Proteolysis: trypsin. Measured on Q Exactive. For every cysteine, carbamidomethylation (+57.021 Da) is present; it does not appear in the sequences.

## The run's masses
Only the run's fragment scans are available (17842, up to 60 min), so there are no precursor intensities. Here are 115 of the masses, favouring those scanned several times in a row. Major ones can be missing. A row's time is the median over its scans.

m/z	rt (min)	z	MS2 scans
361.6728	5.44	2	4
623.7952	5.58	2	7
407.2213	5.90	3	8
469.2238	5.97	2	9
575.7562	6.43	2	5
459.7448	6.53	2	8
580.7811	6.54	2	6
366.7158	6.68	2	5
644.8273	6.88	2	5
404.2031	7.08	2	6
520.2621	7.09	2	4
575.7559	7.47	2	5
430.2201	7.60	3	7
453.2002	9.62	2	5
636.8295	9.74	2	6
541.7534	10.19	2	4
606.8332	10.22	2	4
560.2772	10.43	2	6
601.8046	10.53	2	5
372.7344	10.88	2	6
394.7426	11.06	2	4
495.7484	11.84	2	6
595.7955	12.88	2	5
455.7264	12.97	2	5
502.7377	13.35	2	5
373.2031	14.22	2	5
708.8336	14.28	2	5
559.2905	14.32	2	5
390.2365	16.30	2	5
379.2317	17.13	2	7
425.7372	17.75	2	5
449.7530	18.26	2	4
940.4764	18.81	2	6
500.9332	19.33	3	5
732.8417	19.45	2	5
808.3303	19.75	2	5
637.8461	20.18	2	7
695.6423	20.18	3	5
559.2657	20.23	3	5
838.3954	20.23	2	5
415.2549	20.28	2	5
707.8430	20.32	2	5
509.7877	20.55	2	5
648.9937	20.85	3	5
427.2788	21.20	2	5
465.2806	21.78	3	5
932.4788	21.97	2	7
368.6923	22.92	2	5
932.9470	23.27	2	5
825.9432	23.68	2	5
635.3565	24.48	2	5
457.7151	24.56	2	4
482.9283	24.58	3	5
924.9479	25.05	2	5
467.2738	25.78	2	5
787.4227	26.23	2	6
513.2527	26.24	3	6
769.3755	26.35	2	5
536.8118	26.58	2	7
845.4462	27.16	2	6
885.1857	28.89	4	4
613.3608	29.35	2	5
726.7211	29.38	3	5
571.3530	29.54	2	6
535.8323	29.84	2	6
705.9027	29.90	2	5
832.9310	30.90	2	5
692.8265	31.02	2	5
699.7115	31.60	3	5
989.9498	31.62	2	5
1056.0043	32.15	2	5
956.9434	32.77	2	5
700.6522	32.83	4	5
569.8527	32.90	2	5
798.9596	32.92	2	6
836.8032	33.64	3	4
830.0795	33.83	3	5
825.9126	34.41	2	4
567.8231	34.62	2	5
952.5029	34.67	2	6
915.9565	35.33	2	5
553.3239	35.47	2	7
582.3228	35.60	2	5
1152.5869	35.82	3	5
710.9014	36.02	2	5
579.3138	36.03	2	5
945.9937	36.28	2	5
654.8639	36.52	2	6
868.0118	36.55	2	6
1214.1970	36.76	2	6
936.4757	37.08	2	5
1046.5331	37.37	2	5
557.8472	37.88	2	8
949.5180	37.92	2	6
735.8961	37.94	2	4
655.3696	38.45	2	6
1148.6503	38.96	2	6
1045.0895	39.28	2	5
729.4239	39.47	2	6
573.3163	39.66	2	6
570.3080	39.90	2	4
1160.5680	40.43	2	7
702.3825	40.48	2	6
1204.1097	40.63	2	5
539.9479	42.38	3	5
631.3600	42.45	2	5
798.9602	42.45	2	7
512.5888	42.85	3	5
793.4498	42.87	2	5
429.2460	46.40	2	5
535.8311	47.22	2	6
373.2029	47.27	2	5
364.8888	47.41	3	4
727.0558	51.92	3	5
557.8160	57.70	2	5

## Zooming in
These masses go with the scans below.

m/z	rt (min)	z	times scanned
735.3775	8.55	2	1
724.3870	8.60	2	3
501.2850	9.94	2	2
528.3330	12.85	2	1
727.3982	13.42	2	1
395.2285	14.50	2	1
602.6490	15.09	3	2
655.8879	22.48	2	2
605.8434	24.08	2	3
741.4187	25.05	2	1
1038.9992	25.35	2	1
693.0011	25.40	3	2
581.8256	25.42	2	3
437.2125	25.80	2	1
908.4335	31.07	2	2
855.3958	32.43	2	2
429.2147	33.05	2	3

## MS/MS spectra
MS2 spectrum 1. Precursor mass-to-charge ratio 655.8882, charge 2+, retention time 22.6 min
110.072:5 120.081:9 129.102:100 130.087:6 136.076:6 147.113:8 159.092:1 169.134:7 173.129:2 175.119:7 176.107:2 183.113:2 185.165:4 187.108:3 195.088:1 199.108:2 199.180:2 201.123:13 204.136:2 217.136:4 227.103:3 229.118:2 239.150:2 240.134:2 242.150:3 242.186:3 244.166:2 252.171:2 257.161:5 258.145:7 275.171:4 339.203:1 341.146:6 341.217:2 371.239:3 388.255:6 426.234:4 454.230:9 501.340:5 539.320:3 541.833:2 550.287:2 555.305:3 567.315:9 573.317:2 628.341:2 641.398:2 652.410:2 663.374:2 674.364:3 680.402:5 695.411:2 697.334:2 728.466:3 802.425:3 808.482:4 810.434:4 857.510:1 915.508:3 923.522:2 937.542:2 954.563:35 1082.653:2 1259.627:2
Suggested sequence: DLKPENILLQK
Chance of being right: 99%
Annotated peaks:
129.102: y1-18
130.087: y1-17
147.113: y1
201.123: a2
229.118: b2
257.161: y2-18
258.145: y2-17
275.171: y2
339.203: b3-18
341.146: internal PEN
341.217: internal NIL
388.255: y3
454.230: internal PENI
501.340: y4
541.833: y9(2+)
567.315: internal PENIL
680.402: internal PENILL
728.466: y6
810.434: b7
857.510: y7
923.522: b8
937.542: y8-17
954.563: y8
1082.653: y9

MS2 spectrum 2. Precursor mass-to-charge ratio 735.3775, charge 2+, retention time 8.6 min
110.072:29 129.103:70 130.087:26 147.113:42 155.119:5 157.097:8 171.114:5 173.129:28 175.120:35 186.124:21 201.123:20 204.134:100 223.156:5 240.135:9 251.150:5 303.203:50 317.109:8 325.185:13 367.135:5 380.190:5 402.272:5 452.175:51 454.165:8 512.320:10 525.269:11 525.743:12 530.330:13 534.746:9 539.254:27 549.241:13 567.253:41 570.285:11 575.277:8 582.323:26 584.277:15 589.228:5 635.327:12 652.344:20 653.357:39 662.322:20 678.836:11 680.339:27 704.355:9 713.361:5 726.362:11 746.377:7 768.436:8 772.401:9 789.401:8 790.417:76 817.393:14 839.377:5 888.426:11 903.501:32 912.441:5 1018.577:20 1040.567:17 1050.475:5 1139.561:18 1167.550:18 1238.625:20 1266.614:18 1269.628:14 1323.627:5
Suggested sequence: no reliable match

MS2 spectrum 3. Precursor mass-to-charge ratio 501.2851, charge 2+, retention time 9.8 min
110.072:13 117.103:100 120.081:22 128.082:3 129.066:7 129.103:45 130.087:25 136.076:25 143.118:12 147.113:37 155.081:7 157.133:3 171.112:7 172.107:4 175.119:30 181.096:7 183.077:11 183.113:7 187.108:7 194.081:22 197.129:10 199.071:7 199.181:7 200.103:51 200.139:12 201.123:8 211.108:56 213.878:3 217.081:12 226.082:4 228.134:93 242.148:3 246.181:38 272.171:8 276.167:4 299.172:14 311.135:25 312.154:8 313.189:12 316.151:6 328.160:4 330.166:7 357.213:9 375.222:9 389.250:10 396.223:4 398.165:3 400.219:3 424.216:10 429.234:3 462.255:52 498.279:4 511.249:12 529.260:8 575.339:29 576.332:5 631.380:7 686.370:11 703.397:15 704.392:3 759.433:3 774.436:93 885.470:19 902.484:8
Suggested sequence: VQAQISEVK
Chance of being right: 99%
Annotated peaks:
129.103: y1-18
130.087: y1-17
147.113: y1
172.107: internal QA-28
183.113: internal IS-18
199.071: internal SE-18
200.103: internal QA
200.139: a2
201.123: internal IS
211.108: b2-17
217.081: internal SE
228.134: b2
242.148: internal QI
246.181: y2
299.172: b3
312.154: internal ISE-18
313.189: internal AQI
316.151: internal SEV
328.160: internal QAQ
330.166: internal ISE
357.213: y3-18
375.222: y3
400.219: internal AQIS
429.234: internal ISEV
462.255: y4
575.339: y5
686.370: y6-17
703.397: y6
774.436: y7
885.470: y8-17

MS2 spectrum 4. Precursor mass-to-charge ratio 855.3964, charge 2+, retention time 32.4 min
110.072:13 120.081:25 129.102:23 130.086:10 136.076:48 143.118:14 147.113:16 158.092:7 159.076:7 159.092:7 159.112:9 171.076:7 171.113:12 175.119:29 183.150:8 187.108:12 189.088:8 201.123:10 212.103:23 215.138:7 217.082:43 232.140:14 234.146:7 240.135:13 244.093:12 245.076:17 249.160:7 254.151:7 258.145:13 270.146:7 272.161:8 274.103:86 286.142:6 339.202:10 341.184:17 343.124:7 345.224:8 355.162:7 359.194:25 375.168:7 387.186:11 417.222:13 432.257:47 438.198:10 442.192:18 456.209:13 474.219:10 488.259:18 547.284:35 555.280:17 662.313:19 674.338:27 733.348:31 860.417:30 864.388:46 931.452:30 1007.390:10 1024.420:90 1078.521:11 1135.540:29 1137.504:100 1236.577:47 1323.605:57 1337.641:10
Suggested sequence: TDGLSVLCMADDSLGR
Chance of being right: 99%
Annotated peaks:
143.118: internal GL-28
158.092: y1-17
159.112: internal SV-28
171.113: internal GL
175.119: y1
187.108: internal SV
189.088: a2
201.123: internal LS
217.082: b2
232.140: y2
240.135: internal GLS-18
258.145: internal GLS
274.103: b3
286.142: internal DGL
345.224: y3
359.194: a4
387.186: b4
432.257: y4
456.209: b5-18
474.219: b5
547.284: y5
555.280: b6-18
662.313: y6
733.348: y7
864.388: y8
1007.390: y9-17
1024.420: y9
1137.504: y10
1236.577: y11
1323.605: y12

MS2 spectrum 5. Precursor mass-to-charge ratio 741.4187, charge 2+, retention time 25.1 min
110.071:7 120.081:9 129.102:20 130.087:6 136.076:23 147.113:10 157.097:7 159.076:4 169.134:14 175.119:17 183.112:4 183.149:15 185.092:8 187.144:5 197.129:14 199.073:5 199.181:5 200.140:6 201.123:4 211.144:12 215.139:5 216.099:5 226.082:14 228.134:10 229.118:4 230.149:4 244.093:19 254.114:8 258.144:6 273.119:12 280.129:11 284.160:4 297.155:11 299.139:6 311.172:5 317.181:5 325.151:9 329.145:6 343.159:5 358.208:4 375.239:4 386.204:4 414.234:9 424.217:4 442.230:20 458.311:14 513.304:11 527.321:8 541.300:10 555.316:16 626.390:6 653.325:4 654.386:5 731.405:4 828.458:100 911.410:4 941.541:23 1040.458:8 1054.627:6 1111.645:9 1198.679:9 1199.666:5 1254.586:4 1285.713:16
Suggested sequence: VPSSGLLPASDVAIR
Chance of being right: 99%
Annotated peaks:
157.097: internal PS-28
159.076: internal AS
169.134: a2
175.119: y1
183.149: internal LP-28
185.092: internal PS
197.129: b2
211.144: internal LP
258.144: internal SGL
284.160: b3
329.145: internal PSSG
442.230: internal PSSGL
458.311: y4
513.304: a6
541.300: b6
555.316: internal PSSGLL
626.390: a7
654.386: b7
731.405: y7
828.458: y8
941.541: y9
1054.627: y10
1111.645: y11
1198.679: y12
1285.713: y13

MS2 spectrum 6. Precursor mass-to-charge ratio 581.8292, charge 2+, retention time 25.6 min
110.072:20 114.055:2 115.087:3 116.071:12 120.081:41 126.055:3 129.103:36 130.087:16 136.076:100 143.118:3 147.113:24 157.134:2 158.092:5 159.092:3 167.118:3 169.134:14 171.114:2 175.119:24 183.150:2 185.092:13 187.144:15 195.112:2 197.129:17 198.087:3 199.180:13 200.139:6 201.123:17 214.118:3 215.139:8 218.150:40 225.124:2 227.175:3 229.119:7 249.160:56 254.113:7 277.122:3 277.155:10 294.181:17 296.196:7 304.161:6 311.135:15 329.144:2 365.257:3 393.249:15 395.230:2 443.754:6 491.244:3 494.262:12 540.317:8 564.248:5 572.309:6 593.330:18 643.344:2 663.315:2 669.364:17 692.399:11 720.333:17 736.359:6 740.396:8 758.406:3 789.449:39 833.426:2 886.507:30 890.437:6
Suggested sequence: LYPPVVFEAK
Chance of being right: 98%
Annotated peaks:
120.081: Imm-F
129.103: y1-18
130.087: y1-17
136.076: Imm-Y
147.113: y1
167.118: internal PP-28
169.134: internal PV-28
195.112: internal PP
197.129: internal PV
200.139: y2-18
201.123: y2-17
218.150: y2
249.160: a2
277.155: b2
294.181: internal PPV
296.196: internal PVV
393.249: internal PPVV
395.230: y7(2+)
443.754: y8(2+)
494.262: y4
540.317: internal PPVVF
572.309: internal PVVFE
593.330: y5
643.344: internal PVVFEA
669.364: internal PPVVFE
692.399: y6
789.449: y7
886.507: y8

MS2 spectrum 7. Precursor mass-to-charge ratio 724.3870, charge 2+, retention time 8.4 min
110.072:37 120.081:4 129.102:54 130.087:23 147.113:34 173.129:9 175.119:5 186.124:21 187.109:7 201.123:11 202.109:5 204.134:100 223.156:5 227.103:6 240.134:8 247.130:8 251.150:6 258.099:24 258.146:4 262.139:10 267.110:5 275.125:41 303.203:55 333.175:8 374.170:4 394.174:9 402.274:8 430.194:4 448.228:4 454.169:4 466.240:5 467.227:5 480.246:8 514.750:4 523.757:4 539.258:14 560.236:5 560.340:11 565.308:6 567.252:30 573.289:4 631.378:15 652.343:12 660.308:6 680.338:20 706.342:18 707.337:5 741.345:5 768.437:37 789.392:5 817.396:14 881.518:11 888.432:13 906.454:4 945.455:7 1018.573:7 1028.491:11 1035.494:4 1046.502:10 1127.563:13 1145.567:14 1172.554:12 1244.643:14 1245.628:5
Suggested sequence: LSGGDHIHAGTVVGK
Chance of being right: 99%
Annotated peaks:
110.072: Imm-H
129.102: y1-18
130.087: y1-17
147.113: y1
173.129: a2
186.124: y2-18
187.109: y2-17
201.123: b2
204.134: y2
223.156: internal HI-28
240.134: b3-18
251.150: internal HI
258.146: b3
303.203: y3
402.274: y4
430.194: b5
514.750: b11-18(2+)
523.757: b11(2+)
539.258: a6
560.340: y6
567.252: b6
573.289: b12(2+)
631.378: y7
652.343: a7
680.338: b7
768.437: y8
817.396: b8
881.518: y9
888.432: b9
945.455: b10
1018.573: y10
1028.491: b11-18
1046.502: b11
1127.563: b12-18
1145.567: b12
1244.643: b13

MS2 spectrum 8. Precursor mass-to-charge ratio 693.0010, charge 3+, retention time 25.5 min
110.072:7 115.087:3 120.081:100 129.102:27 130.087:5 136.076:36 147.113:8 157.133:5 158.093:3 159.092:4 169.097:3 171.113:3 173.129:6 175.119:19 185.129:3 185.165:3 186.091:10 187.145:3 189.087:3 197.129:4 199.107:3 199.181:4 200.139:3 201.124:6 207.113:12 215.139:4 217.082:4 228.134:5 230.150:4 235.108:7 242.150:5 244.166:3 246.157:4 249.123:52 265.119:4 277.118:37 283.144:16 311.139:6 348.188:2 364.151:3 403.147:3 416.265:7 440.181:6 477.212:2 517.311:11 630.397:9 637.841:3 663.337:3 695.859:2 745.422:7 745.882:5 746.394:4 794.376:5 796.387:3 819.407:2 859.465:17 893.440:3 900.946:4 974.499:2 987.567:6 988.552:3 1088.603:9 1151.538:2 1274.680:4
Suggested sequence: FEYFTEGDTKNDLTGLAR
Chance of being right: 99%
Annotated peaks:
120.081: Imm-F
136.076: Imm-Y
157.133: internal LA-28
158.093: y1-17
171.113: internal GL
175.119: y1
185.129: internal LA
187.145: internal LT-28
189.087: internal DT-28
197.129: internal LT-18
215.139: internal LT
217.082: internal DT
230.150: internal TK
242.150: internal GLA
246.157: y2
249.123: a2
277.118: b2
283.144: internal YF-28
311.139: internal YF
403.147: internal TEGD
416.265: y4
440.181: b3
517.311: y5
630.397: y6
745.422: y7
745.882: y14(2+)
819.407: y15(2+)
859.465: y8
900.946: y16(2+)
987.567: y9
1088.603: y10

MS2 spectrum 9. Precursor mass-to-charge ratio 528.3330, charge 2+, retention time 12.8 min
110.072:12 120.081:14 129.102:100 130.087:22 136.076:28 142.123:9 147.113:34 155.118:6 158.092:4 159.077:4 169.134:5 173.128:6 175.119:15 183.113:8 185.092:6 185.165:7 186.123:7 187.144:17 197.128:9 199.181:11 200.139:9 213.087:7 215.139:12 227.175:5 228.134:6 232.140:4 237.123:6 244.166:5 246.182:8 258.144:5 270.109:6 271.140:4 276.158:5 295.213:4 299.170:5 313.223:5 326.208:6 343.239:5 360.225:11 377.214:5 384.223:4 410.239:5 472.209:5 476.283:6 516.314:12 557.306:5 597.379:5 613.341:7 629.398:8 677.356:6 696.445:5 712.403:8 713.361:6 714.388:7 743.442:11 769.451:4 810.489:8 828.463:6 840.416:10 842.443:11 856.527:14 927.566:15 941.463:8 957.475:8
Suggested sequence: KALNLGVNVK
Chance of being right: 99%
Annotated peaks:
129.102: y1-18
130.087: y1-17
147.113: y1
183.113: b2-17
200.139: b2
246.182: y2
271.140: internal GVN
295.213: b3-18
299.170: internal ALN
313.223: b3
360.225: y3
384.223: internal NLGV
410.239: b4-17
516.314: y5
597.379: b6
629.398: y6
696.445: b7
743.442: y7
810.489: b8
856.527: y8
927.566: y9

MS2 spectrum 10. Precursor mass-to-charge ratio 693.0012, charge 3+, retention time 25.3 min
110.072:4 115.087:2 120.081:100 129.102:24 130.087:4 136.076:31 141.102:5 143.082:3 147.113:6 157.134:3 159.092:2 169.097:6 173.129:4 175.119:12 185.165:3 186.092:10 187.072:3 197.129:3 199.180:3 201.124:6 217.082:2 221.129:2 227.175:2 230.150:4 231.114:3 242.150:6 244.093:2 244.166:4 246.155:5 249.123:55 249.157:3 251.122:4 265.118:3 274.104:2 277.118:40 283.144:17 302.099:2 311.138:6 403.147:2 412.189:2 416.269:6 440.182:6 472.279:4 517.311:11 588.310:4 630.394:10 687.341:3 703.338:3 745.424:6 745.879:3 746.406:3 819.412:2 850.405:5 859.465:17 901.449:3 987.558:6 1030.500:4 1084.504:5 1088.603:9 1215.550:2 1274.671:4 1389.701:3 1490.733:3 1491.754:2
Same precursor as scan 8 and at about the same time. Recurring here: scan 8's y5, y6, y7, y8, y9, y10, y14(2+) and y15(2+).
Suggested sequence: FEYFTEGDTKNDLTGLAR
Chance of being right: 99%
Annotated peaks:
120.081: Imm-F
136.076: Imm-Y
175.119: y1
187.072: internal EG
217.082: internal DT
230.150: internal TK
242.150: internal GLA
246.155: y2
249.123: a2
274.104: internal GDT
277.118: b2
283.144: internal YF-28
302.099: internal EGD
311.138: internal YF
403.147: internal TEGD
412.189: a3
440.182: b3
517.311: y5
630.394: y6
745.424: y7
745.879: y14(2+)
819.412: y15(2+)
859.465: y8
987.558: y9
1088.603: y10
1389.701: y13
1490.733: y14

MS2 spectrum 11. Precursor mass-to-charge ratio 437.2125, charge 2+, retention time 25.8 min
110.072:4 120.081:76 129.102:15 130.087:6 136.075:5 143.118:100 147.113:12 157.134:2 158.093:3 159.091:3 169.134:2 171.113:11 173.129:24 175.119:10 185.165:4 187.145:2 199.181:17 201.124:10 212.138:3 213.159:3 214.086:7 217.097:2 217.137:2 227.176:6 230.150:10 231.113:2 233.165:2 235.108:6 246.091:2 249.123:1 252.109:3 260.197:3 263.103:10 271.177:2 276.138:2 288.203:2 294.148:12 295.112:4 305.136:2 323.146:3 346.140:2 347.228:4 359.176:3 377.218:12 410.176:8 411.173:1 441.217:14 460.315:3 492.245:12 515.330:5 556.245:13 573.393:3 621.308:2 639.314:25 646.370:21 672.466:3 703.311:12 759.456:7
Suggested sequence: GLFDFM(ox)K
Chance of being right: 98%
Annotated peaks:
120.081: Imm-F
129.102: y1-18
130.087: y1-17
143.118: a2
147.113: y1
171.113: b2
230.150: y2-64
235.108: internal FD-28
263.103: internal FD
276.138: y2-18
294.148: y2
295.112: internal FM(ox)
377.218: y3-64
441.217: y3
492.245: y4-64
556.245: y4
639.314: y5-64
703.311: y5

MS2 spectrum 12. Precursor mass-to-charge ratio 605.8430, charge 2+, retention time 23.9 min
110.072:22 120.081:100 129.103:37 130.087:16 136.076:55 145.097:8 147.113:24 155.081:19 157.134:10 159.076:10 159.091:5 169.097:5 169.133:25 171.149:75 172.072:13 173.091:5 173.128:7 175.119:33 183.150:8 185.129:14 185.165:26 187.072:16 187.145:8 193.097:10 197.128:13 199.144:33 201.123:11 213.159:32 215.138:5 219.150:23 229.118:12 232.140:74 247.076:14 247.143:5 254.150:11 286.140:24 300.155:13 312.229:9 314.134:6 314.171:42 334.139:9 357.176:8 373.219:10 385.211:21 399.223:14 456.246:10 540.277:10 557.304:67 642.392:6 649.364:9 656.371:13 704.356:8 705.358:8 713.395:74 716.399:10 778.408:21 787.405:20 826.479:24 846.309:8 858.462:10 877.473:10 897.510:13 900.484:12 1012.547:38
Suggested sequence: no confident match

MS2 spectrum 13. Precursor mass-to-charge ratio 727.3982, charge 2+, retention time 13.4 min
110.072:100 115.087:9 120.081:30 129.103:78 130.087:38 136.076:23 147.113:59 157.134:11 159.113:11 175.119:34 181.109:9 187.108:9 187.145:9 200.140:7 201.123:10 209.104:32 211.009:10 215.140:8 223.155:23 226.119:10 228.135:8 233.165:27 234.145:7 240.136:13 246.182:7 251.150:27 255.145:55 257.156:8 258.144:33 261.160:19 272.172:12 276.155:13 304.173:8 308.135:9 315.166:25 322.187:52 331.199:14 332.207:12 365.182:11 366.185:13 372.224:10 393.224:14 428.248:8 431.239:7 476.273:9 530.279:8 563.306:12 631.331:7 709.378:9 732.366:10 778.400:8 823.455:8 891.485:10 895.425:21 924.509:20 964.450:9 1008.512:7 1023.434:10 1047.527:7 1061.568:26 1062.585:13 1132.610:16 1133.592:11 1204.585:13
Suggested sequence: IAHAHTFISSLEK
Chance of being right: 90%
Annotated peaks:
110.072: Imm-H
120.081: Imm-F
129.103: y1-18
130.087: y1-17
147.113: y1
157.134: a2
181.109: internal AH-28
201.123: internal IS
209.104: internal AH
233.165: internal FI-28
258.144: y2-18
261.160: internal FI
276.155: y2
304.173: b3-18
322.187: b3
393.224: b4
476.273: y4
530.279: b5
563.306: y5
631.331: b6
778.400: b7
823.455: y7
891.485: b8
924.509: y8
1047.527: b10-18
1061.568: y9
1132.610: y10

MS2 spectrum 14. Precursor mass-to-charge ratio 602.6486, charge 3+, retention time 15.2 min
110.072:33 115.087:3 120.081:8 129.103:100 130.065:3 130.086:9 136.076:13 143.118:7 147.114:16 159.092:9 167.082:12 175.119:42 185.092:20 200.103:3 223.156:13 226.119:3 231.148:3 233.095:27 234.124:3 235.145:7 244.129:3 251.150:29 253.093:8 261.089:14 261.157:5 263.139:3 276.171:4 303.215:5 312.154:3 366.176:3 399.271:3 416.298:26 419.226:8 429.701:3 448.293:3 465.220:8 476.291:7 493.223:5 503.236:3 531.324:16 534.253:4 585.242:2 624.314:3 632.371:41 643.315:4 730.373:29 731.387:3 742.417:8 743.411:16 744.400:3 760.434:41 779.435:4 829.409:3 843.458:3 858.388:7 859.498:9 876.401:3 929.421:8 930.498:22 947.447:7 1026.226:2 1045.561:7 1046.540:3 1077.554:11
Suggested sequence: EMLHLHDAVQTDLKR
Chance of being right: 99%
Annotated peaks:
110.072: Imm-H
175.119: y1
223.156: internal LH-28
233.095: a2
251.150: internal LH
253.093: internal HD
261.089: b2
303.215: y2
366.176: internal LHD
399.271: y3-17
416.298: y3
429.701: b7-18(2+)
465.220: b8-18(2+)
493.223: b4-18
503.236: internal HLHD
531.324: y4
624.314: b5
632.371: y5
742.417: y6-18
743.411: y6-17
760.434: y6
858.388: b7-18
859.498: y7
876.401: b7
929.421: b8-18
947.447: b8
1045.561: y9

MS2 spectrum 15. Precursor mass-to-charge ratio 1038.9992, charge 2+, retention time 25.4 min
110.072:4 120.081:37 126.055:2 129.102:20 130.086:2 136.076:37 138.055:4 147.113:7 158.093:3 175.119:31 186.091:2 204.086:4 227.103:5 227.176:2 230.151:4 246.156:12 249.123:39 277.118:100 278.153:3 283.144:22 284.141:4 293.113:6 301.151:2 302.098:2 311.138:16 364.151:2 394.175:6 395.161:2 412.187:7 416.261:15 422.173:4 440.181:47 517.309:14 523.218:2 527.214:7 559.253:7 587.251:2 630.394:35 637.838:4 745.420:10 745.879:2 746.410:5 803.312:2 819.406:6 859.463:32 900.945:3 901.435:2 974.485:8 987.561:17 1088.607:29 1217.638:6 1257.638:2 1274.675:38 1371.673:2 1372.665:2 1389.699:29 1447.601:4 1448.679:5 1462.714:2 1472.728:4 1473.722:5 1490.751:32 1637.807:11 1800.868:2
Same neutral mass as scan 10, in a different charge state and at about the same time. Recurring here: that scan's y7, y8, y9, y10, y13, y14, y14(2+) and y15(2+).
Suggested sequence: FEYFTEGDTKNDLTGLAR
Chance of being right: 99%
Annotated peaks:
120.081: Imm-F
136.076: Imm-Y
158.093: y1-17
175.119: y1
230.151: internal TK
246.156: y2
249.123: a2
277.118: b2
283.144: internal YF-28
293.113: internal EY
302.098: internal EGD
311.138: internal YF
412.187: a3
416.261: y4
422.173: b3-18
440.181: b3
517.309: y5
559.253: a4
587.251: b4
630.394: y6
745.420: y7
745.879: y14(2+)
819.406: y15(2+)
859.463: y8
900.945: y16(2+)
987.561: y9
1088.607: y10
1372.665: y13-17
1389.699: y13
1447.601: b12
1472.728: y14-18
1473.722: y14-17
1490.751: y14
1637.807: y15
1800.868: y16

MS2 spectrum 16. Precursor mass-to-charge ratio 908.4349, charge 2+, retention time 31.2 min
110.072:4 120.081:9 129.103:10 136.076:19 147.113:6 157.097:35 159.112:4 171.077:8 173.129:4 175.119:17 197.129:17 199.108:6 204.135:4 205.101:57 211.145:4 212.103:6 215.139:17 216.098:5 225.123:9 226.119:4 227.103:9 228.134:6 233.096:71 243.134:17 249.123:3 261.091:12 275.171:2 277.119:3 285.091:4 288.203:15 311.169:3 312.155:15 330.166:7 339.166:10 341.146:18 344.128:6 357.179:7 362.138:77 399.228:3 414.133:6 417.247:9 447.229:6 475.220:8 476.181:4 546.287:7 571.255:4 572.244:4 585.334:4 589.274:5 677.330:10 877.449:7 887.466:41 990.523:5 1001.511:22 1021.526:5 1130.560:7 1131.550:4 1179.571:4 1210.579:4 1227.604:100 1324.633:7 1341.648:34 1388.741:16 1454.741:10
Suggested sequence: not identified

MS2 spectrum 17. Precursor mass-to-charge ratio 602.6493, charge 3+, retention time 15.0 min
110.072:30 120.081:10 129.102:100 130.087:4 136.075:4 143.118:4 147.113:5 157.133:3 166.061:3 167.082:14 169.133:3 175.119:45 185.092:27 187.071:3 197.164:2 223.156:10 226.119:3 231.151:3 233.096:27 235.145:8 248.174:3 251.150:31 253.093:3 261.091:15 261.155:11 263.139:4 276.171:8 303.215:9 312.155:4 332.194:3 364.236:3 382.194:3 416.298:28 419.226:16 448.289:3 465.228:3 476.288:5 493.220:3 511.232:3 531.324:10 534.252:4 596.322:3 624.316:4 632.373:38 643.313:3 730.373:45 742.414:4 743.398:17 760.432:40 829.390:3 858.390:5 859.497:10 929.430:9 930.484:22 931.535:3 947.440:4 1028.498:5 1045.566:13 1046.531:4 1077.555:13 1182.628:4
Same precursor as scan 14 and at about the same time. The peaks in common include that scan's y1, y2, y3, y4, y5, y6, y7 and y9.
Suggested sequence: EMLHLHDAVQTDLKR
Chance of being right: 99%
Annotated peaks:
110.072: Imm-H
175.119: y1
187.071: internal DA
223.156: internal LH-28
233.096: a2
251.150: internal LH
253.093: internal HD
261.091: b2
303.215: y2
364.236: internal LHL
382.194: internal MLH
416.298: y3
493.220: b4-18
511.232: b4
531.324: y4
596.322: a5
624.316: b5
632.373: y5
742.414: y6-18
743.398: y6-17
760.432: y6
858.390: b7-18
859.497: y7
929.430: b8-18
947.440: b8
1028.498: b9-18
1045.566: y9
1182.628: y10

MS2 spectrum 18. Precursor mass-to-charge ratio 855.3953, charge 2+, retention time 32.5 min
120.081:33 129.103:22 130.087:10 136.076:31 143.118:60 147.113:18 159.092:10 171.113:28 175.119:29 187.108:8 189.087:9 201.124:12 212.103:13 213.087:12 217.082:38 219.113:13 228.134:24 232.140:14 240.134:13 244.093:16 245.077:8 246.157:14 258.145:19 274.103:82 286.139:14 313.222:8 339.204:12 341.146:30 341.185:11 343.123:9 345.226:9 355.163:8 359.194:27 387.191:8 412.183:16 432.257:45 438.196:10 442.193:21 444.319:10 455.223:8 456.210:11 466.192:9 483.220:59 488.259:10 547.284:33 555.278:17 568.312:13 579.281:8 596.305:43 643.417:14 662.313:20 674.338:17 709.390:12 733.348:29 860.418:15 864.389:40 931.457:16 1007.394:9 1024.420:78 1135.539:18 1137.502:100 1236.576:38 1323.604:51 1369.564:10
Same precursor as scan 4 and at about the same time. Recurring here: that scan's y5, y6, y7, y8, y9, y10, y11 and y12.
Suggested sequence: TDGLSVLCMADDSLGR
Chance of being right: 99%
Annotated peaks:
143.118: internal GL-28
171.113: internal GL
175.119: y1
187.108: internal SV
189.087: a2
201.124: internal LS
217.082: b2
232.140: y2
240.134: internal GLS-18
258.145: internal GLS
274.103: b3
286.139: internal DGL
345.226: y3
359.194: a4
387.191: b4
432.257: y4
456.210: b5-18
547.284: y5
555.278: b6-18
662.313: y6
733.348: y7
864.389: y8
1007.394: y9-17
1024.420: y9
1137.502: y10
1236.576: y11
1323.604: y12

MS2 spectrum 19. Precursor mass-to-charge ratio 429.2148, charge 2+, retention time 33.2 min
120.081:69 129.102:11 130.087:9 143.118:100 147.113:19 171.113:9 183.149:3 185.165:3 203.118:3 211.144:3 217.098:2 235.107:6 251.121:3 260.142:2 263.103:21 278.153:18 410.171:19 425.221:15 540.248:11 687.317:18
Compared with scan 11, the neutral mass is about 16.00 Da lighter. The peaks in common include scan 11's b2 and y1. Moved by the same mass: that scan's y2 to 278.153, y3 to 425.221, y4 to 540.248, y5 to 687.317.
Suggested sequence: GLFDFMK
Chance of being right: 99%
Annotated peaks:
120.081: Imm-F
129.102: y1-18
130.087: y1-17
143.118: a2
147.113: y1
171.113: b2
235.107: internal FD-28
260.142: y2-18
263.103: internal FD
278.153: y2
410.171: internal FDF
425.221: y3
540.248: y4
687.317: y5

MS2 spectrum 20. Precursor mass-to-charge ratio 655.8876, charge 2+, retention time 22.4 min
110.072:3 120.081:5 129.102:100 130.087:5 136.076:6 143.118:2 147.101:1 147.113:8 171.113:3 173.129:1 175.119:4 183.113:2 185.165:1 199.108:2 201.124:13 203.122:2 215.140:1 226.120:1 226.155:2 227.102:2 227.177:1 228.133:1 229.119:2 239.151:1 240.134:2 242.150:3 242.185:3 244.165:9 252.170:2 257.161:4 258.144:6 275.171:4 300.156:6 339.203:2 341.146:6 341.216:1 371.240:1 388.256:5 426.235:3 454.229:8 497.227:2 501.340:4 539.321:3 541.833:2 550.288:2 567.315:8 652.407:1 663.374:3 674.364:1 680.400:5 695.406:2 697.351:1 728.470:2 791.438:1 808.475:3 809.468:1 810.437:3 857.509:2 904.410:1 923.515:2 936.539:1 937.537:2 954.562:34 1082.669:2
The same precursor as scan 1 and at about the same time. The peaks in common include scan 1's y1, y2, y3, y4, y6, y7, y8 and y9(2+).
Suggested sequence: DLKPENILLQK
Chance of being right: 99%
Annotated peaks:
129.102: y1-18
130.087: y1-17
147.113: y1
201.124: a2
229.119: b2
257.161: y2-18
258.144: y2-17
275.171: y2
339.203: b3-18
341.146: internal PEN
341.216: internal NIL
388.256: y3
454.229: internal PENI
501.340: y4
541.833: y9(2+)
567.315: internal PENIL
680.400: internal PENILL
697.351: b6
728.470: y6
810.437: b7
857.509: y7
923.515: b8
937.537: y8-17
954.562: y8

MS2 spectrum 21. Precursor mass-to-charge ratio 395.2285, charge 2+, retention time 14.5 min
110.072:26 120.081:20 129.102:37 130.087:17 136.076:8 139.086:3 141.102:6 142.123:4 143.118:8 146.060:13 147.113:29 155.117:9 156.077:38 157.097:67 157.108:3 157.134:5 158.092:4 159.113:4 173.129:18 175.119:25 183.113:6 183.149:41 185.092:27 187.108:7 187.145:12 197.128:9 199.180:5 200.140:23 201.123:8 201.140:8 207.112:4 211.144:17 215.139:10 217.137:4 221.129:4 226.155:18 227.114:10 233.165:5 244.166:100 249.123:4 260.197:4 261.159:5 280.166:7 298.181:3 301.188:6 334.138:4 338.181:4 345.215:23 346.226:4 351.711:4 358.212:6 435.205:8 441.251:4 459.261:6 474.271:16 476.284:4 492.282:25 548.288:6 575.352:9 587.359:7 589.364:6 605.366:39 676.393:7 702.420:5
Suggested sequence: SPLFTPK
Chance of being right: 99%
Annotated peaks:
120.081: Imm-F
129.102: y1-18
130.087: y1-17
147.113: y1
157.097: a2
183.149: internal PL-28
185.092: b2
211.144: internal PL
221.129: internal FT-28
226.155: y2-18
233.165: internal LF-28
244.166: y2
249.123: internal FT
261.159: internal LF
280.166: b3-18
345.215: y3
351.711: y6(2+)
358.212: internal PLF
459.261: internal PLFT
474.271: y4-18
492.282: y4
587.359: y5-18
605.366: y5
702.420: y6

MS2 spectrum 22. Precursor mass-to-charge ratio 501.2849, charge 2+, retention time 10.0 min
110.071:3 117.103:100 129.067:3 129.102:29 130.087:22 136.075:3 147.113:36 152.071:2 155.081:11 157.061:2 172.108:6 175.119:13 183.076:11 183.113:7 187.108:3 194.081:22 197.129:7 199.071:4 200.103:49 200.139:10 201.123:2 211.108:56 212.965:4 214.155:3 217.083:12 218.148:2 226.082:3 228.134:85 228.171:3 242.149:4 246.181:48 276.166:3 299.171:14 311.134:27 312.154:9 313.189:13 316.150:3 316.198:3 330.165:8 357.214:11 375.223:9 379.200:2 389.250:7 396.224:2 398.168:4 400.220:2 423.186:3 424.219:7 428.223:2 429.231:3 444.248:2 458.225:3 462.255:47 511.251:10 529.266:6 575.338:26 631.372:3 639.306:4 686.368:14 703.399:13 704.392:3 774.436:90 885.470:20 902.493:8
The same precursor as scan 3 and at about the same time. Shared peaks include that scan's b3, y1, y2, y3, y4, y5, y6 and y7.
Suggested sequence: VQAQISEVK
Chance of being right: 99%
Annotated peaks:
129.102: y1-18
130.087: y1-17
147.113: y1
172.108: internal QA-28
183.113: internal IS-18
199.071: internal SE-18
200.103: internal QA
200.139: a2
201.123: internal IS
211.108: b2-17
214.155: internal QI-28
217.083: internal SE
228.134: b2
228.171: y2-18
242.149: internal QI
246.181: y2
299.171: b3
312.154: internal ISE-18
313.189: internal AQI
316.150: internal SEV
330.165: internal ISE
357.214: y3-18
375.223: y3
400.220: internal AQIS
429.231: internal ISEV
444.248: y4-18
458.225: internal QISE
462.255: y4
575.338: y5
686.368: y6-17
703.399: y6
774.436: y7
885.470: y8-17
902.493: y8

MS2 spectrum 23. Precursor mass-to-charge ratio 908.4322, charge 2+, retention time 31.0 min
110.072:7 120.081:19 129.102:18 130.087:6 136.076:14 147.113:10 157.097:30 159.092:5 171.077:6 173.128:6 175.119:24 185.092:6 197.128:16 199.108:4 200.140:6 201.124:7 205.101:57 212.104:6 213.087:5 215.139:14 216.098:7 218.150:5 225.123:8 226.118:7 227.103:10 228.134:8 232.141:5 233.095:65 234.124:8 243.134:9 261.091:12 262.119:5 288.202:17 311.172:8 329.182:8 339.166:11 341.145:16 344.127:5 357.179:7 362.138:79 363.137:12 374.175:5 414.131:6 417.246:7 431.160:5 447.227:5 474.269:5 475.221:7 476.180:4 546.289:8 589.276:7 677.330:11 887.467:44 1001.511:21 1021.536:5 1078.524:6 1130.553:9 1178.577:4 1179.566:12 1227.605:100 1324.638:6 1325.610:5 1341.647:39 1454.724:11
Suggested sequence: no reliable match

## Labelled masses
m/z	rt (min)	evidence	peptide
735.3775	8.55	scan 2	unknown
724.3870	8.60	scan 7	LSGGDHIHAGTVVGK
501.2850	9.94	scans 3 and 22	VQAQISEVK
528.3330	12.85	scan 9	KALNLGVNVK
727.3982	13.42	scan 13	IAHAHTFISSLEK
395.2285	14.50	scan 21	SPLFTPK
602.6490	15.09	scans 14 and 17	EMLHLHDAVQTDLKR
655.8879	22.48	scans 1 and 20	DLKPENILLQK
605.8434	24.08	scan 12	unknown
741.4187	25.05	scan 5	VPSSGLLPASDVAIR
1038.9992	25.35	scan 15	FEYFTEGDTKNDLTGLAR
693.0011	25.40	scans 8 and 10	FEYFTEGDTKNDLTGLAR
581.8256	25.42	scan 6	LYPPVVFEAK
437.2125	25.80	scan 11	GLFDFM(ox)K
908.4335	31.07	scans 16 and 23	unknown
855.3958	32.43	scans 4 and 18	TDGLSVLCMADDSLGR
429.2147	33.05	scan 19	GLFDFMK